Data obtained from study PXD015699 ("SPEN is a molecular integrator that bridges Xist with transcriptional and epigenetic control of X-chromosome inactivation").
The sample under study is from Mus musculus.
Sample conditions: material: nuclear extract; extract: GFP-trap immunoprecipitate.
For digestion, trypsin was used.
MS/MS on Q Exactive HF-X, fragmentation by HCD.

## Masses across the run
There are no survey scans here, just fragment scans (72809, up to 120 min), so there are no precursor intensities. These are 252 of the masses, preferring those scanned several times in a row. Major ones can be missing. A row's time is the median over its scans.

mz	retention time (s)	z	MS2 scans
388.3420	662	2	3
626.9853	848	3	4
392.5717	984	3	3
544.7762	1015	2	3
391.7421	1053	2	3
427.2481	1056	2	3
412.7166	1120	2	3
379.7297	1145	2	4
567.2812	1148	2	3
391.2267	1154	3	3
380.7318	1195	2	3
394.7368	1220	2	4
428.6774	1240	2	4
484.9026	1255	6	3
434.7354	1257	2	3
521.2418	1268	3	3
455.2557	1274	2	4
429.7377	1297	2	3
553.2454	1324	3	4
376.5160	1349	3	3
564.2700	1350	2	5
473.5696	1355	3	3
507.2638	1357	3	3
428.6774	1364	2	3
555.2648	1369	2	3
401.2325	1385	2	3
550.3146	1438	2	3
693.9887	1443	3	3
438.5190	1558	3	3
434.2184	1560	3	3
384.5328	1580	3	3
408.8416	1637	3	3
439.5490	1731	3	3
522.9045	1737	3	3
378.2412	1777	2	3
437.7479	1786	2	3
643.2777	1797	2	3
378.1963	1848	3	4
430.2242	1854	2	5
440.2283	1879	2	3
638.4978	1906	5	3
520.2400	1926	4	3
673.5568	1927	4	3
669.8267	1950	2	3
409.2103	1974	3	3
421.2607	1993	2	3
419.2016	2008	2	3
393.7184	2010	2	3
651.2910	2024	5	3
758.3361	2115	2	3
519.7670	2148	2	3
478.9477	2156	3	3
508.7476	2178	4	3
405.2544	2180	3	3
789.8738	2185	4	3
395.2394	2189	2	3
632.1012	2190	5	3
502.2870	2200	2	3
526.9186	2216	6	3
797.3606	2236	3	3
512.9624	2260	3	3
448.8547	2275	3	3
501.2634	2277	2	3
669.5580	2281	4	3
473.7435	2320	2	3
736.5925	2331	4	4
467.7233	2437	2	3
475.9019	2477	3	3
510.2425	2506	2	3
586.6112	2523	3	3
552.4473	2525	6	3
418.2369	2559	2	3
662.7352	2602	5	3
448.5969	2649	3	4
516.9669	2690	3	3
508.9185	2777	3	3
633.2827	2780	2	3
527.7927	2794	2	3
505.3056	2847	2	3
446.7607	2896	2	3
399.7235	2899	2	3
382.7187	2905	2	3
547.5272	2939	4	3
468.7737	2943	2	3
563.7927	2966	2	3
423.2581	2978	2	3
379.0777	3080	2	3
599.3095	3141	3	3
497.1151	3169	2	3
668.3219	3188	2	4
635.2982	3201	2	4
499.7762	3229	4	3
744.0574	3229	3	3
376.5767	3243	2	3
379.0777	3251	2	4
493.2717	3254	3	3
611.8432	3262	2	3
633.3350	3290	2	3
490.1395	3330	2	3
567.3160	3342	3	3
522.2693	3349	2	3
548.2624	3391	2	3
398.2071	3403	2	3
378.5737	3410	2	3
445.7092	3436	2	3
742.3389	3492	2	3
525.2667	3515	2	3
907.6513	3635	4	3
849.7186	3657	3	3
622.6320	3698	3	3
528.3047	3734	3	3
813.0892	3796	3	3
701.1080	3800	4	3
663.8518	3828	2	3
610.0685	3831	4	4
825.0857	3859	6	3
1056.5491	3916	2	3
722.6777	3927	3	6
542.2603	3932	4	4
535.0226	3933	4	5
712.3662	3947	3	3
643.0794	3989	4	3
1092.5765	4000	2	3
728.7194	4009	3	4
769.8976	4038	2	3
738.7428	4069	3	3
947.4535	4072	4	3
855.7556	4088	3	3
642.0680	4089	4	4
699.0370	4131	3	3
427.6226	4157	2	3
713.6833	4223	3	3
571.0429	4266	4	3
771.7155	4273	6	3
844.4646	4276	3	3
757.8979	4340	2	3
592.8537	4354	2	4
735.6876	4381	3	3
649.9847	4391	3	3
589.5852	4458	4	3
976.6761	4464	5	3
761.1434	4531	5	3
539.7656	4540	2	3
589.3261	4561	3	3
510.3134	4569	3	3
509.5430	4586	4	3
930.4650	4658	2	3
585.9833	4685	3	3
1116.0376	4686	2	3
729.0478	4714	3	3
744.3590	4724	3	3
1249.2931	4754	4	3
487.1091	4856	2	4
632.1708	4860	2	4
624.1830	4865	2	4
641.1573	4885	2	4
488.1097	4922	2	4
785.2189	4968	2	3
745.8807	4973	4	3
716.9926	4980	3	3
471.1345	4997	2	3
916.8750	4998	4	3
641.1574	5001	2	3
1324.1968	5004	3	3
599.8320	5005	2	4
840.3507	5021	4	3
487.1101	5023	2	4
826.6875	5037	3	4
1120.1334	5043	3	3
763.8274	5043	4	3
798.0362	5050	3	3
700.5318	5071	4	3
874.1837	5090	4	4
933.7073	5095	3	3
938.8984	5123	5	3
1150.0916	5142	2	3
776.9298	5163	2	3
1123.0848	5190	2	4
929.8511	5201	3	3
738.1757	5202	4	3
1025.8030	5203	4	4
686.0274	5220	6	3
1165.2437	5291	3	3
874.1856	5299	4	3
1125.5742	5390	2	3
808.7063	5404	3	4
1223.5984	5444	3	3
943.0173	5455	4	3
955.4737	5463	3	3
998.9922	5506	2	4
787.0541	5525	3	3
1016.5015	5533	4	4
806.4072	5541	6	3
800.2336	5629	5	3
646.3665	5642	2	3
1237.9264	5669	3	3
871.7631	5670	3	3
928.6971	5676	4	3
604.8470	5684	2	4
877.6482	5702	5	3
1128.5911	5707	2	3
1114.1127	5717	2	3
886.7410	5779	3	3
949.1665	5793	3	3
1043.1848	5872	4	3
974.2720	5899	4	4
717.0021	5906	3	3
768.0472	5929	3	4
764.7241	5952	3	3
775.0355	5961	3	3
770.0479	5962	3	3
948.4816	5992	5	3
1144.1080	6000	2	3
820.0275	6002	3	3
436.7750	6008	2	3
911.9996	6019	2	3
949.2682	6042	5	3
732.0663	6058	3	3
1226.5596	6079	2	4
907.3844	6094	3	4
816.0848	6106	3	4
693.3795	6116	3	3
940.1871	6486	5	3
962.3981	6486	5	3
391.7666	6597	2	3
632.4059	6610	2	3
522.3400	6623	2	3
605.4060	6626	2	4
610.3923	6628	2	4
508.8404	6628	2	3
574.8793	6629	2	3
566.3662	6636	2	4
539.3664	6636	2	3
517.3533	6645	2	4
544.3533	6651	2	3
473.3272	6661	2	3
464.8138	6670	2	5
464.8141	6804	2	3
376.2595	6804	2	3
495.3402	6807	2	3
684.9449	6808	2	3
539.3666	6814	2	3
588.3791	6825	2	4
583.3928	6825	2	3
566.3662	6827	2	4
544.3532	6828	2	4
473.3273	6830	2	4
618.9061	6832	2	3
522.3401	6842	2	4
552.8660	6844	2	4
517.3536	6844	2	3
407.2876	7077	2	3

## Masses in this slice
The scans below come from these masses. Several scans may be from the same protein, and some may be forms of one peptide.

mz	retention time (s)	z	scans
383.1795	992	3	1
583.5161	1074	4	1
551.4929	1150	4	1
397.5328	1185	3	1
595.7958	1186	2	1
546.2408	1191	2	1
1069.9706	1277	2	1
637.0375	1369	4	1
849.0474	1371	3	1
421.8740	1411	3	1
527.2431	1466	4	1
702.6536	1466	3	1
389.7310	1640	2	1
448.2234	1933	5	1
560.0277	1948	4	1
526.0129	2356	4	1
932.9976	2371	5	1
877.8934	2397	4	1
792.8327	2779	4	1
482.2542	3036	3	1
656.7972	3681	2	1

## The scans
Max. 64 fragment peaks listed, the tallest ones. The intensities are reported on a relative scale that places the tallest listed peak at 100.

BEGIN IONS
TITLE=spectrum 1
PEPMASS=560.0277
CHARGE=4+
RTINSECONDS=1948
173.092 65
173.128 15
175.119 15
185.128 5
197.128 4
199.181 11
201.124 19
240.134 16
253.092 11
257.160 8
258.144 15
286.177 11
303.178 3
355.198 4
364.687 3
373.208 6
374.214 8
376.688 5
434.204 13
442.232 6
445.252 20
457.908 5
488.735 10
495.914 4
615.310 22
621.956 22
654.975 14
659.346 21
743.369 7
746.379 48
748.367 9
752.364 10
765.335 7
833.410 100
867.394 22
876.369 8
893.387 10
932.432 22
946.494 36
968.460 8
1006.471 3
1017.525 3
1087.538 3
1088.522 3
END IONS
Assignment: REESIHDHAMERPAFGVQK 0.90
From: RNA binding motif protein 6 (Rbm6, S4R1W5)
What each peak is: 257.160 [y2-H2O] | 258.144 [y2-NH3] | 376.688 [b6(2+)] | 434.204 [b7(2+)] | 495.914 [y13(3+)] | 615.310 [b5] | 621.956 [b16(3+)] | 654.975 [b17(3+)] | 743.369 [y13(2+)] | 752.364 [b6] | 867.394 [b7] | 932.432 [b16(2+)]
Another precursor seems to contribute: TALSSVDAAQR (2+, m/z 559.79): 173.092 [b2] | 175.119 [y1] | 286.177 [b3] | 303.178 [y2] | 373.208 [b4] | 374.214 [y3] | 445.252 [y4] | 659.346 [y6] | 746.379 [y7] | 833.410 [y8] | 946.494 [y9]

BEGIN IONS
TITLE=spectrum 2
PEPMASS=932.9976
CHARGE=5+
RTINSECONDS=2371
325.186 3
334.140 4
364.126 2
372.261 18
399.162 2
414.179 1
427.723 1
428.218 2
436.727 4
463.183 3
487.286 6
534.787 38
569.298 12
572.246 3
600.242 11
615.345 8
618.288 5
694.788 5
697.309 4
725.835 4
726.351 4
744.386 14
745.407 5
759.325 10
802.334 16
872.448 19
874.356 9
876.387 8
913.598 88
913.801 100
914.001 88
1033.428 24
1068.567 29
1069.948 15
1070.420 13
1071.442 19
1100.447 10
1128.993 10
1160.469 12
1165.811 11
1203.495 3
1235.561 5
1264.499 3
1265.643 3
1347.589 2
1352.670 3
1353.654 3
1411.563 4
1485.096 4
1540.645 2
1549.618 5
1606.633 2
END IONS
Assignment: GEFEHSETREGETQSGTFEHESQSDFQNSQS[Phospho]PVQEQDKPK 0.90
From: RNA binding motif protein 6 (Rbm6, S4R1W5)
What each peak is: 325.186 [internal PVQ] | 334.140 [b3] | 364.126 [internal S[Phospho]PV] | 372.261 [y3] | 414.179 [internal FEH] | 427.723 [y7-H2O(2+)] | 428.218 [y7-NH3(2+)] | 436.727 [y7(2+)] | 463.183 [b4] | 487.286 [y4] | 534.787 [y9(2+)] | 569.298 [y10-H3PO4(2+)] | 572.246 [a5] | 600.242 [b5] | 615.345 [y5] | 618.288 [y10(2+)] | 694.788 [b12(2+)] | 725.835 [y12(2+)] | 744.386 [y6] | 759.325 [b20(3+)] | 802.334 [b21(3+)] | 872.448 [y7] | 1068.567 [y9] | 1069.948 [b19(2+)] | 1128.993 [y19(2+)] | 1235.561 [y10] | 1265.643 [y11-H3PO4] | 1352.670 [y12-H3PO4] | 1411.563 [b25(2+)] | 1485.096 [b26(2+)]

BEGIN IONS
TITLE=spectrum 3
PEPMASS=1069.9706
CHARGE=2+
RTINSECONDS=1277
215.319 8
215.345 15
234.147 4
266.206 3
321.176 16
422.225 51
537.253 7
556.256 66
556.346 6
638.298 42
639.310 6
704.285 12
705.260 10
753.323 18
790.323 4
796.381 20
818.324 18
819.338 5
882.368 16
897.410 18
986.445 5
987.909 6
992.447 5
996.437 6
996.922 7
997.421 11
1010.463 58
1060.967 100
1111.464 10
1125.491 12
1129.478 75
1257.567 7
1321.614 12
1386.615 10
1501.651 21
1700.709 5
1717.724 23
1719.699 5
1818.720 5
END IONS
Assignment: ETDSDRNPVDKEDTDTSSK 0.99
From: RNA binding motif protein 6 (Rbm6, S4R1W5)
What each peak is: 234.147 [y2] | 321.176 [y3] | 422.225 [y4] | 537.253 [y5] | 638.298 [y6] | 704.285 [b6] | 753.323 [y7] | 796.381 [y14(2+)] | 818.324 [b7] | 882.368 [y8] | 897.410 [y16(2+)] | 987.909 [b18-H2O(2+)] | 992.447 [y9-H2O] | 996.437 [b9-H2O] | 996.922 [b18(2+)] | 997.421 [b9-NH3] | 1010.463 [y9] | 1060.967 [precursor-H2O(2+)] | 1111.464 [b10-H2O] | 1125.491 [y10] | 1129.478 [b10] | 1257.567 [b11] | 1321.614 [y12] | 1386.615 [b12] | 1501.651 [b13] | 1717.724 [b15]

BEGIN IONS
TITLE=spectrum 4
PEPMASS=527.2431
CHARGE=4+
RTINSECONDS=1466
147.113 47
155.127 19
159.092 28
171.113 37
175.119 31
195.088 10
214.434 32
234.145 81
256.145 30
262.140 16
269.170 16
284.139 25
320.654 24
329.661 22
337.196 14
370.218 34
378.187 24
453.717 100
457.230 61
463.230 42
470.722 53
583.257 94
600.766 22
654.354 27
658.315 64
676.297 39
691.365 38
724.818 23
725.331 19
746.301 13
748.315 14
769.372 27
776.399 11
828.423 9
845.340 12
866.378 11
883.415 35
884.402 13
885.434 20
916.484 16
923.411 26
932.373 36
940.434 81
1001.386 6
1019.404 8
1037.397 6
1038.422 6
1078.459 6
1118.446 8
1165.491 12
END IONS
Assignment: DREKEPWSGDSRQDGESK 0.90
From: RNA binding motif protein 6 (Rbm6, S4R1W5)
What each peak is: 147.113 [y1] | 159.092 [imm W] | 234.145 [y2] | 256.145 [internal PW-CO] | 284.139 [internal PW] | 320.654 [b5-H2O(2+)] | 329.661 [b5(2+)] | 378.187 [b6(2+)] | 453.717 [y8(2+)] | 583.257 [y11(2+)] | 600.766 [b10(2+)] | 658.315 [b5] | 676.297 [y12(2+)] | 724.818 [y13(2+)]

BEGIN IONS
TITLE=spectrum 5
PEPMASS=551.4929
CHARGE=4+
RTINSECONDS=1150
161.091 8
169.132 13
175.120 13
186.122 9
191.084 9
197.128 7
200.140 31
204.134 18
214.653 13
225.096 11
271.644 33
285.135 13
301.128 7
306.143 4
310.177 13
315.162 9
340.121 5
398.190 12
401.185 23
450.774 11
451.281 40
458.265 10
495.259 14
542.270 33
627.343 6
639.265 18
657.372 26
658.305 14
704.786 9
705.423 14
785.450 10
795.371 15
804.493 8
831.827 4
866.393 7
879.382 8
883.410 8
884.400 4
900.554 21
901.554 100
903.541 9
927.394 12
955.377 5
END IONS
Assignment: RRNDSGDHSDHMHYYQGK 0.90
From: RNA binding motif protein 6 (Rbm6, S4R1W5)
What each peak is: 186.122 [y2-H2O] | 204.134 [y2] | 271.644 [b4(2+)] | 315.162 [b5(2+)] | 398.190 [y6(2+)] | 401.185 [b7(2+)] | 495.259 [y4] | 542.270 [b4] | 639.265 [b11(2+)] | 704.786 [b12(2+)] | 795.371 [y6] | 927.394 [b15-H2O(2+)]

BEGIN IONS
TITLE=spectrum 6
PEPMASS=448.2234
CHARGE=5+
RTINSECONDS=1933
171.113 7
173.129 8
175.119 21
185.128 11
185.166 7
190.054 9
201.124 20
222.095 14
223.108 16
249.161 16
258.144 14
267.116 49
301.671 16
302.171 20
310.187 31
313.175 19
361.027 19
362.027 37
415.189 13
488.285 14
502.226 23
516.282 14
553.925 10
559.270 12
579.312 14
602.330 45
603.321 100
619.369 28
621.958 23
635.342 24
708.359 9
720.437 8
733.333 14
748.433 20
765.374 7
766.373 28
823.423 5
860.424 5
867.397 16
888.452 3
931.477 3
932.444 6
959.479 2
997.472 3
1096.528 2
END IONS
The same neutral mass as scan 1, at another charge and at about the same time. The peaks in common include scan 1's b7, b16(2+) and b16(3+).
Assignment: REESIHDHAMERPAFGVQK 0.90
From: RNA binding motif protein 6 (Rbm6, S4R1W5)
What each peak is: 258.144 [y2-NH3] | 415.189 [b3] | 502.226 [b4] | 516.282 [y9(2+)] | 553.925 [b14(3+)] | 621.958 [b16(3+)] | 867.397 [b7] | 932.444 [b16(2+)]

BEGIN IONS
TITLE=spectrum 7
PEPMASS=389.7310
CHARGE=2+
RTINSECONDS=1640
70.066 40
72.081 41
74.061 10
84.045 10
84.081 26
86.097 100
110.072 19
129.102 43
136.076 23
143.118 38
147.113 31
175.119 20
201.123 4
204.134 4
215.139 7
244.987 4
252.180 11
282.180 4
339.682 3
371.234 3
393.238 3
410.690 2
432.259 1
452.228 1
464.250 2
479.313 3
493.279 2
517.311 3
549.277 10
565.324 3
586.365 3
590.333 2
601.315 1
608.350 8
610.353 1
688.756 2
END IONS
Assignment: none found

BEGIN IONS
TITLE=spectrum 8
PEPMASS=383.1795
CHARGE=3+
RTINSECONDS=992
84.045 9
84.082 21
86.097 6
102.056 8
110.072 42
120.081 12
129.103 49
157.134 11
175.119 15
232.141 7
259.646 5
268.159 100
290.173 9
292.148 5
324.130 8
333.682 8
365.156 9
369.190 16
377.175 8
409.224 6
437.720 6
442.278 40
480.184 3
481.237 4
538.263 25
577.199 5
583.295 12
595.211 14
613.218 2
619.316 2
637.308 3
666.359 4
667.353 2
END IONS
Assignment: EGSHSDFRGR 0.99
From: RNA binding motif protein 6 (Rbm6, S4R1W5)
What each peak is: 84.045 [imm E-H2O] | 102.056 [a1] | 110.072 [imm H] | 120.081 [imm F] | 175.119 [y1] | 232.141 [y2] | 259.646 [y4-NH3(2+)] | 268.159 [y4(2+)] | 292.148 [y7(3+)] | 369.190 [y6(2+)] | 377.175 [precursor-H2O(3+)] | 437.720 [y7(2+)] | 480.184 [b5-H2O] | 481.237 [y8(2+)] | 595.211 [b6-H2O] | 613.218 [b6]

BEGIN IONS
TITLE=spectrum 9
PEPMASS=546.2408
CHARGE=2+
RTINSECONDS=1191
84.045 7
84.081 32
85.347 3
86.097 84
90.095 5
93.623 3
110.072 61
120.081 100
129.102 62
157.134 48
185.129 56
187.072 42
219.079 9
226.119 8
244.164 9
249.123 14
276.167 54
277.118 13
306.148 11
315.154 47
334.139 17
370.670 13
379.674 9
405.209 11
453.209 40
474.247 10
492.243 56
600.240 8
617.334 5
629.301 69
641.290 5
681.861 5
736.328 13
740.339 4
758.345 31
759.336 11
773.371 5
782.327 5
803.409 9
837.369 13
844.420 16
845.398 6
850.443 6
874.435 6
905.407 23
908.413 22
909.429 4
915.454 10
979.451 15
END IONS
Assignment: GEFEHSETR 0.99
From: RNA binding motif protein 6 (Rbm6, S4R1W5)
What each peak is: 84.045 [imm E-H2O] | 110.072 [imm H] | 120.081 [imm F] | 187.072 [b2] | 249.123 [internal EF-CO] | 276.167 [y2] | 277.118 [internal EF] | 306.148 [a3] | 315.154 [y5(2+)] | 334.139 [b3] | 370.670 [y6-H2O(2+)] | 379.674 [y6(2+)] | 405.209 [y3] | 453.209 [y7(2+)] | 492.243 [y4] | 600.240 [b5] | 629.301 [y5] | 740.339 [y6-H2O] | 758.345 [y6] | 905.407 [y7]

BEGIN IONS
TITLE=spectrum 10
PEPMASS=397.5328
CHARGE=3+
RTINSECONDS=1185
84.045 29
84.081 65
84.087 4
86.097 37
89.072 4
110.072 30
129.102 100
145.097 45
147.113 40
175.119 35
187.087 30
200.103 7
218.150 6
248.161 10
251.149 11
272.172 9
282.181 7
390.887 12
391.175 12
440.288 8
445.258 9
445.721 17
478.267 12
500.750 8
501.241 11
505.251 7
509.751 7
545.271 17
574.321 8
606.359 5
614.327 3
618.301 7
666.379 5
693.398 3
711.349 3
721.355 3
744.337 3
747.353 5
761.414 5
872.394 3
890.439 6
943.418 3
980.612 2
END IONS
Assignment: TAQPREEMTK 0.99
From: RNA binding motif protein 6 (Rbm6, S4R1W5)
What each peak is: 84.045 [imm E-H2O] | 84.081 [imm K-NH3] | 129.102 [y1-H2O] | 145.097 [a2] | 147.113 [y1] | 248.161 [y2] | 445.721 [y7(2+)] | 500.750 [y8-H2O(2+)] | 501.241 [y8-NH3(2+)] | 509.751 [y8(2+)] | 545.271 [y9(2+)] | 744.337 [internal PREEMT] | 890.439 [y7] | 943.418 [b8]

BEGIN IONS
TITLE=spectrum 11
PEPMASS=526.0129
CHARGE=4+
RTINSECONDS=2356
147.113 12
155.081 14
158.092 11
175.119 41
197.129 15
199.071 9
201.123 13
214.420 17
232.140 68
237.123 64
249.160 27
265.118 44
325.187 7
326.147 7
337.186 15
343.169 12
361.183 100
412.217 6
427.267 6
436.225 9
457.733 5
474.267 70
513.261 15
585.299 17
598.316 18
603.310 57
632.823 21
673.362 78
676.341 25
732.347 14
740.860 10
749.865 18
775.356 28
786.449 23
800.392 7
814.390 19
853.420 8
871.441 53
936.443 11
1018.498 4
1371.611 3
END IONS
Assignment: KGAGLGYSHPGLGSSEEIEGR 0.99
From: RNA binding motif protein 6 (Rbm6, S4R1W5)
What each peak is: 155.081 [internal PG] | 158.092 [y1-NH3] | 175.119 [y1] | 232.140 [y2] | 325.187 [internal PGLG] | 343.169 [y3-H2O] | 361.183 [y3] | 412.217 [internal PGLGS] | 427.267 [b5] | 436.225 [b9(2+)] | 474.267 [y4] | 513.261 [b11(2+)] | 585.299 [y5-H2O] | 598.316 [b13(2+)] | 603.310 [y5] | 632.823 [b14-H2O(2+)] | 676.341 [b15-H2O(2+)] | 732.347 [y6] | 740.860 [b16-H2O(2+)] | 749.865 [b16(2+)] | 814.390 [b17(2+)] | 871.441 [b9]

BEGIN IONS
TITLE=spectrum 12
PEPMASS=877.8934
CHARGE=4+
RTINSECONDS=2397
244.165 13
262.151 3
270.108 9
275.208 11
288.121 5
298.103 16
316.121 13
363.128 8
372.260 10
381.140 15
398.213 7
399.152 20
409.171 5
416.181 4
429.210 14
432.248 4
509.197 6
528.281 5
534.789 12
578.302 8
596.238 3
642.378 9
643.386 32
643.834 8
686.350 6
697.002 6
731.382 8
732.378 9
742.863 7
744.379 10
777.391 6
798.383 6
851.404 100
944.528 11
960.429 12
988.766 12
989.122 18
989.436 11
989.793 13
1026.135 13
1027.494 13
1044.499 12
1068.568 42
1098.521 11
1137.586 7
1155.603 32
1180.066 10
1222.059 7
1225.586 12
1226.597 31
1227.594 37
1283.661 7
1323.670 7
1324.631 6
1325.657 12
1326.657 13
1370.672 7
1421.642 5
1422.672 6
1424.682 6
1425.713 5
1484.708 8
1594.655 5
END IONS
Against scan 2, the neutral mass is about 1152.41 Da lighter. The peaks in common include that scan's y3, y6, y9 and y9(2+).
Assignment: EGETQSGTFEHESQSDFQNSQSPVQEQDKPK 0.90
From: RNA binding motif protein 6 (Rbm6, S4R1W5)
What each peak is: 244.165 [y2] | 288.121 [a3] | 298.103 [b3-H2O] | 372.260 [y3] | 399.152 [b4-H2O] | 534.789 [y9(2+)] | 578.302 [y10(2+)] | 742.863 [y13(2+)] | 744.379 [y6] | 798.383 [y14-NH3(2+)] | 988.766 [y26(3+)] | 1068.568 [y9] | 1137.586 [y10-H2O] | 1155.603 [y10] | 1222.059 [y21(2+)] | 1283.661 [y11] | 1370.672 [y12] | 1484.708 [y13]

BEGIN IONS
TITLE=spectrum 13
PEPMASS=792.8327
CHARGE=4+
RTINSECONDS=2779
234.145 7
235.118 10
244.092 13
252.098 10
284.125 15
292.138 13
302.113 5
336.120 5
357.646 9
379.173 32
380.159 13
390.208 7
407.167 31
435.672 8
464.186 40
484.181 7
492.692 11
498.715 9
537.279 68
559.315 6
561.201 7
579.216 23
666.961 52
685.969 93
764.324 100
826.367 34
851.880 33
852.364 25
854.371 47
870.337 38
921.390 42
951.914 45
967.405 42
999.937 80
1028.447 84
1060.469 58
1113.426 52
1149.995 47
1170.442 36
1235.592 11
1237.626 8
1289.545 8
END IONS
Assignment: DGPHGDYQGGEGPGHDFRGGDFSSSDFQSR 0.90
From: RNA binding motif protein 6 (Rbm6, S4R1W5)
What each peak is: 235.118 [internal PH] | 244.092 [internal GGE] | 252.098 [b3-H2O] | 284.125 [internal EGP] | 292.138 [internal GPH] | 336.120 [internal GDY] | 379.173 [a4] | 390.208 [y3] | 407.167 [b4] | 435.672 [b8(2+)] | 464.186 [b5] | 484.181 [b10-NH3(2+)] | 492.692 [b10(2+)] | 537.279 [y4] | 561.201 [b6-H2O] | 579.216 [b6] | 666.961 [y18(3+)] | 685.969 [y19(3+)] | 826.367 [y7] | 854.371 [y15(2+)] | 870.337 [b8] | 921.390 [y26(3+)] | 999.937 [y18(2+)] | 1028.447 [y19(2+)] | 1060.469 [y9] | 1113.426 [b11] | 1149.995 [y22(2+)] | 1170.442 [b12] | 1289.545 [y12]

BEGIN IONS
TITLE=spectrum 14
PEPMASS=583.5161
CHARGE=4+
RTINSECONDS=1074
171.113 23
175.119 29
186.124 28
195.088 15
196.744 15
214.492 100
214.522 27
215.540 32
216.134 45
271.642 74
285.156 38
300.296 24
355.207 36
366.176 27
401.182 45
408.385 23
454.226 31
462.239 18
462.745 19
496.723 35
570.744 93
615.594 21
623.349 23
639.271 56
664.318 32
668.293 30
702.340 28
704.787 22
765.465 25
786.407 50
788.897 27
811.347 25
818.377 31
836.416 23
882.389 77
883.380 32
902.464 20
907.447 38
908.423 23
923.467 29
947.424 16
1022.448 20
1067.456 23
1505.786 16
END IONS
Against scan 5, this peptide measures about 128.09 Da heavier. The peaks in common include that scan's b4(2+), b7(2+), b11(2+) and b12(2+). Moved by the same mass, divided by the ion's charge: scan 5's y4 to 623.349 (y5 here), y6 to 923.467 (y7 here), y6(2+) to 462.239 (y7(2+) here).
Assignment: RRNDSGDHSDHMHYYQGKK 0.90
From: RNA binding motif protein 6 (Rbm6, S4R1W5)
What each peak is: 271.642 [b4(2+)] | 401.182 [b7(2+)] | 462.239 [y7(2+)] | 462.745 [y7(2+) isotope] | 570.744 [b10(2+)] | 623.349 [y5] | 639.271 [b11(2+)] | 704.787 [b12(2+)] | 786.407 [y6] | 923.467 [y7]

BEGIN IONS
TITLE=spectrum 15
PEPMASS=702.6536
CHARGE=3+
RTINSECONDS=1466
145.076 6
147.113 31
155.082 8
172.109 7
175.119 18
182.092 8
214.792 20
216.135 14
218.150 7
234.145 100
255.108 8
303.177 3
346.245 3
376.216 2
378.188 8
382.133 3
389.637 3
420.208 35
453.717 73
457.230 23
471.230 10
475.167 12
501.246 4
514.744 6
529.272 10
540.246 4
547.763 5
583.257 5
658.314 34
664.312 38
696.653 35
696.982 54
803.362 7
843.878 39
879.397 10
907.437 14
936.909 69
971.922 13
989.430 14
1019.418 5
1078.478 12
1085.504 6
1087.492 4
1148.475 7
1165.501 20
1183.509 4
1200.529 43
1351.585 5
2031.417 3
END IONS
The same neutral mass as scan 4, at another charge and at about the same time. Shared peaks include that scan's b5, b6(2+), y1, y2, y8(2+) and y11(2+).
Assignment: DREKEPWSGDSRQDGESK 0.99
From: RNA binding motif protein 6 (Rbm6, S4R1W5)
What each peak is: 147.113 [y1] | 216.135 [y2-H2O] | 234.145 [y2] | 255.108 [b2-NH3] | 378.188 [b6(2+)] | 420.208 [y4] | 453.717 [y8(2+)] | 471.230 [b7(2+)] | 514.744 [b8(2+)] | 529.272 [b4] | 583.257 [y11(2+)] | 658.314 [b5] | 664.312 [y17(3+)] | 696.653 [precursor-H2O(3+)] | 696.982 [precursor-NH3(3+)] | 843.878 [b14(2+)] | 936.909 [b16(2+)] | 1078.478 [y10] | 1085.504 [b9] | 1148.475 [y11-NH3] | 1165.501 [y11] | 1183.509 [b10-NH3] | 1200.529 [b10] | 1351.585 [y12]

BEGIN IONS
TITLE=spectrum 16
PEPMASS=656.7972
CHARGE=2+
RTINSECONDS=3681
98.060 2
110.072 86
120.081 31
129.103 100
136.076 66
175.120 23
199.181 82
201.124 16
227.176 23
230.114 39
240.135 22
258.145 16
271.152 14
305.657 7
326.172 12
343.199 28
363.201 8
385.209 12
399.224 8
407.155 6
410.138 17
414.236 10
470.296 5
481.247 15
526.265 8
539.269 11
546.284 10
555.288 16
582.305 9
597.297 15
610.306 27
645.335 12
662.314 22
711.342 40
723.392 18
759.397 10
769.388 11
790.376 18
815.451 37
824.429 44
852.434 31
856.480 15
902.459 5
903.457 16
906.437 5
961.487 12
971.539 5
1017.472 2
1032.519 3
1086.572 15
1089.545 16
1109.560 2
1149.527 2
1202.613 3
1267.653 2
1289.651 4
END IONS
Assignment: DFM[Oxidation]IQGGDFTR[Label:13C(6)15N(4)] 0.20; else YDQLMEAWEK 0.20; else another sequence or form 0.60
From: Peptidyl-prolyl cis-trans isomerase B (Ppib, P24369), if the peptide is right
What each peak is (top candidate): 120.081 [imm F] | 410.138 [b3] | 662.314 [y6] | 790.376 [y7] | 903.457 [y8]

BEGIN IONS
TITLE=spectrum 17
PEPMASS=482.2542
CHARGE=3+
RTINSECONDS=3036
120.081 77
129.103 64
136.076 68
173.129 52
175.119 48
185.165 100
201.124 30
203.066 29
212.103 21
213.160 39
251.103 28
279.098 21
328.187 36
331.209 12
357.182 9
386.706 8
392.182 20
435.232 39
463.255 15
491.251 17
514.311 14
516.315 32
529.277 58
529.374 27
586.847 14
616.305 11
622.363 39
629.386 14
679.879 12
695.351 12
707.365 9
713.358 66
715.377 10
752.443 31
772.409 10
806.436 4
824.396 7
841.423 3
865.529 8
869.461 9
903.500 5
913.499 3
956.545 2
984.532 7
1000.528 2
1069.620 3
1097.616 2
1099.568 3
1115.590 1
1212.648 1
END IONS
Assignment: VLDYIQPSPQER 0.99
From: RNA binding motif protein 6 (Rbm6, S4R1W5)
What each peak is: 136.076 [imm Y] | 175.119 [y1] | 185.165 [a2] | 213.160 [b2] | 251.103 [internal DY-CO] | 279.098 [internal DY] | 328.187 [b3] | 357.182 [y6(2+)] | 392.182 [internal LDY] | 463.255 [a4] | 491.251 [b4] | 529.277 [y4] | 616.305 [y5] | 695.351 [y6-H2O] | 713.358 [y6] | 824.396 [y7-NH3] | 841.423 [y7]

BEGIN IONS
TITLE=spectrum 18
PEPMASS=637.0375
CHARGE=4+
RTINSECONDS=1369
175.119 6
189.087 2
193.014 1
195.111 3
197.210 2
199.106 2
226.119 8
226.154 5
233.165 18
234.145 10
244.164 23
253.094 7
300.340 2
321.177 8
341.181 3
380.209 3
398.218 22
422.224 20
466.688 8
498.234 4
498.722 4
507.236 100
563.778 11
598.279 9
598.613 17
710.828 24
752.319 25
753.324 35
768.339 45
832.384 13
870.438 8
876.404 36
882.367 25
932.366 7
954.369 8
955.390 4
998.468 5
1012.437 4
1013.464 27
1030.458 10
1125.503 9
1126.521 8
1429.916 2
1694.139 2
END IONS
Relative to scan 3, this peptide measures about 406.19 Da heavier. Shared peaks include that scan's y2, y3, y4, y7, y8 and y10.
Assignment: YSRETDSDRNPVDKEDTDTSSK 0.90
From: RNA binding motif protein 6 (Rbm6, S4R1W5)
What each peak is: 189.087 [internal TS] | 234.145 [y2] | 321.177 [y3] | 422.224 [y4] | 598.279 [b15(3+)] | 598.613 [y16(3+)] | 710.828 [b12(2+)] | 752.319 [b6] | 753.324 [y7] | 768.339 [b13(2+)] | 832.384 [b14(2+)] | 882.367 [y8] | 954.369 [b8] | 1125.503 [y10]
Another precursor seems to contribute: FIHDQTSSNPK (2+, m/z 637.31): 244.164 [y2] | 398.218 [b3] | 876.404 [y8] | 1013.464 [y9] | 1030.458 [b9]

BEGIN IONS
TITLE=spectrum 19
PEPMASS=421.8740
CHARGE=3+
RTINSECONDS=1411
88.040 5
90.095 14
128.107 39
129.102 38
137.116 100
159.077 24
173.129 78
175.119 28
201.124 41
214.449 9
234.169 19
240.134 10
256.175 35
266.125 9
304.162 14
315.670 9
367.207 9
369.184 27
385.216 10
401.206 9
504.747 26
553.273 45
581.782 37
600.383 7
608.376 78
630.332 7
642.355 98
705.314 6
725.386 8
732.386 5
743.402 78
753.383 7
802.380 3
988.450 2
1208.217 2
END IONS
Assignment: TGPFRGSQEER 0.99
From: RNA binding motif protein 6 (Rbm6, S4R1W5)
What each peak is: 159.077 [b2] | 175.119 [y1] | 304.162 [y2] | 369.184 [y9(3+)] | 504.747 [y8(2+)] | 553.273 [y9(2+)] | 581.782 [y10(2+)] | 705.314 [y6]

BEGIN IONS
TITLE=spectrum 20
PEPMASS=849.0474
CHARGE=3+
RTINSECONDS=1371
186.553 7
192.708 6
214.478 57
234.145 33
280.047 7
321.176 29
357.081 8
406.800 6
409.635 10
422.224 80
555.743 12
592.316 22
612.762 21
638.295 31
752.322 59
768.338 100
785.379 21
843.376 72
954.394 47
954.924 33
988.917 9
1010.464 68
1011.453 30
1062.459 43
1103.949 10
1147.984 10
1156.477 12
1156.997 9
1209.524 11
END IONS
The same neutral mass as scan 18, at another charge and at about the same time. Recurring here: scan 18's b6, b13(2+), y2, y3 and y4.
Assignment: YSRETDSDRNPVDKEDTDTSSK 0.90
From: RNA binding motif protein 6 (Rbm6, S4R1W5)
What each peak is: 234.145 [y2] | 321.176 [y3] | 422.224 [y4] | 555.743 [b9(2+)] | 612.762 [b10(2+)] | 638.295 [y6] | 752.322 [b6] | 768.338 [b13(2+)] | 843.376 [precursor-NH3(3+)] | 954.924 [y17(2+)] | 1010.464 [y9] | 1062.459 [b18(2+)] | 1147.984 [b20-NH3(2+)]

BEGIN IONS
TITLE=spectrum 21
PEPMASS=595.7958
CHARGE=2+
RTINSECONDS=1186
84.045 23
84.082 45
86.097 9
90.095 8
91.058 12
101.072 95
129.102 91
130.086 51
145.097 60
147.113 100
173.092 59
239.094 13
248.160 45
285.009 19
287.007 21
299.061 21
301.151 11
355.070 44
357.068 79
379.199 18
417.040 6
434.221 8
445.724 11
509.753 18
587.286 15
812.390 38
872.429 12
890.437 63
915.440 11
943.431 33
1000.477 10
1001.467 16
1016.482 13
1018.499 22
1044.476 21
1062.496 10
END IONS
The same neutral mass as scan 10, at another charge and at about the same time. The peaks in common include that scan's b8, y1, y2, y7, y7(2+) and y8(2+).
Assignment: TAQPREEMTK 0.99
From: RNA binding motif protein 6 (Rbm6, S4R1W5)
What each peak is: 84.045 [imm E-H2O] | 84.082 [imm K-NH3] | 101.072 [imm Q] | 129.102 [y1-H2O] | 130.086 [y1-NH3] | 145.097 [a2] | 147.113 [y1] | 173.092 [b2] | 248.160 [y2] | 301.151 [b3] | 379.199 [y3] | 445.724 [y7(2+)] | 509.753 [y8(2+)] | 587.286 [precursor-NH3(2+)] | 812.390 [b7] | 872.429 [y7-H2O] | 890.437 [y7] | 915.440 [a8] | 943.431 [b8] | 1001.467 [y8-NH3] | 1016.482 [a9] | 1018.499 [y8] | 1044.476 [b9]

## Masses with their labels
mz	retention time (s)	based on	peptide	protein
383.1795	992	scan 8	EGSHSDFRGR	Rbm6
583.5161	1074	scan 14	RRNDSGDHSDHMHYYQGKK	Rbm6
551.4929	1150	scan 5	RRNDSGDHSDHMHYYQGK	Rbm6
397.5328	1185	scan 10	TAQPREEMTK	Rbm6
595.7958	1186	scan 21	TAQPREEMTK	Rbm6
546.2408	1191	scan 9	GEFEHSETR	Rbm6
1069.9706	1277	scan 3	ETDSDRNPVDKEDTDTSSK	Rbm6
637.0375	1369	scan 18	YSRETDSDRNPVDKEDTDTSSK	Rbm6
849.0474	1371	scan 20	YSRETDSDRNPVDKEDTDTSSK	Rbm6
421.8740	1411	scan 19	TGPFRGSQEER	Rbm6
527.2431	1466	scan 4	DREKEPWSGDSRQDGESK	Rbm6
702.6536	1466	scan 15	DREKEPWSGDSRQDGESK	Rbm6
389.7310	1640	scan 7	unknown	-
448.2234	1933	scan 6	REESIHDHAMERPAFGVQK	Rbm6
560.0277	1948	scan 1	REESIHDHAMERPAFGVQK	Rbm6
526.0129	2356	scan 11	KGAGLGYSHPGLGSSEEIEGR	Rbm6
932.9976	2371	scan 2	GEFEHSETREGETQSGTFEHESQSDFQNSQS[Phospho]PVQEQDKPK	Rbm6
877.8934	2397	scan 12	EGETQSGTFEHESQSDFQNSQSPVQEQDKPK	Rbm6
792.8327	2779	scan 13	DGPHGDYQGGEGPGHDFRGGDFSSSDFQSR	Rbm6
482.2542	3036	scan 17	VLDYIQPSPQER	Rbm6
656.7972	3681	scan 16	DFM[Oxidation]IQGGDFTR[Label:13C(6)15N(4)] (only a guess)	Ppib, if the peptide is right

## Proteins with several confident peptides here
- Scans 1, 2, 3, 4, 5, 6, 8, 9, 10, 11, 12, 13, 14, 15, 17, 18, 19, 20 and 21: 15 peptides of RNA binding motif protein 6 (Rbm6, S4R1W5). These scans cover residues 11-21, 79-108, 189-198, 292-303, 313-371, 636-653, 739-757, 927-936, 1028-1049 and 1061-1081 of its 1118 residues.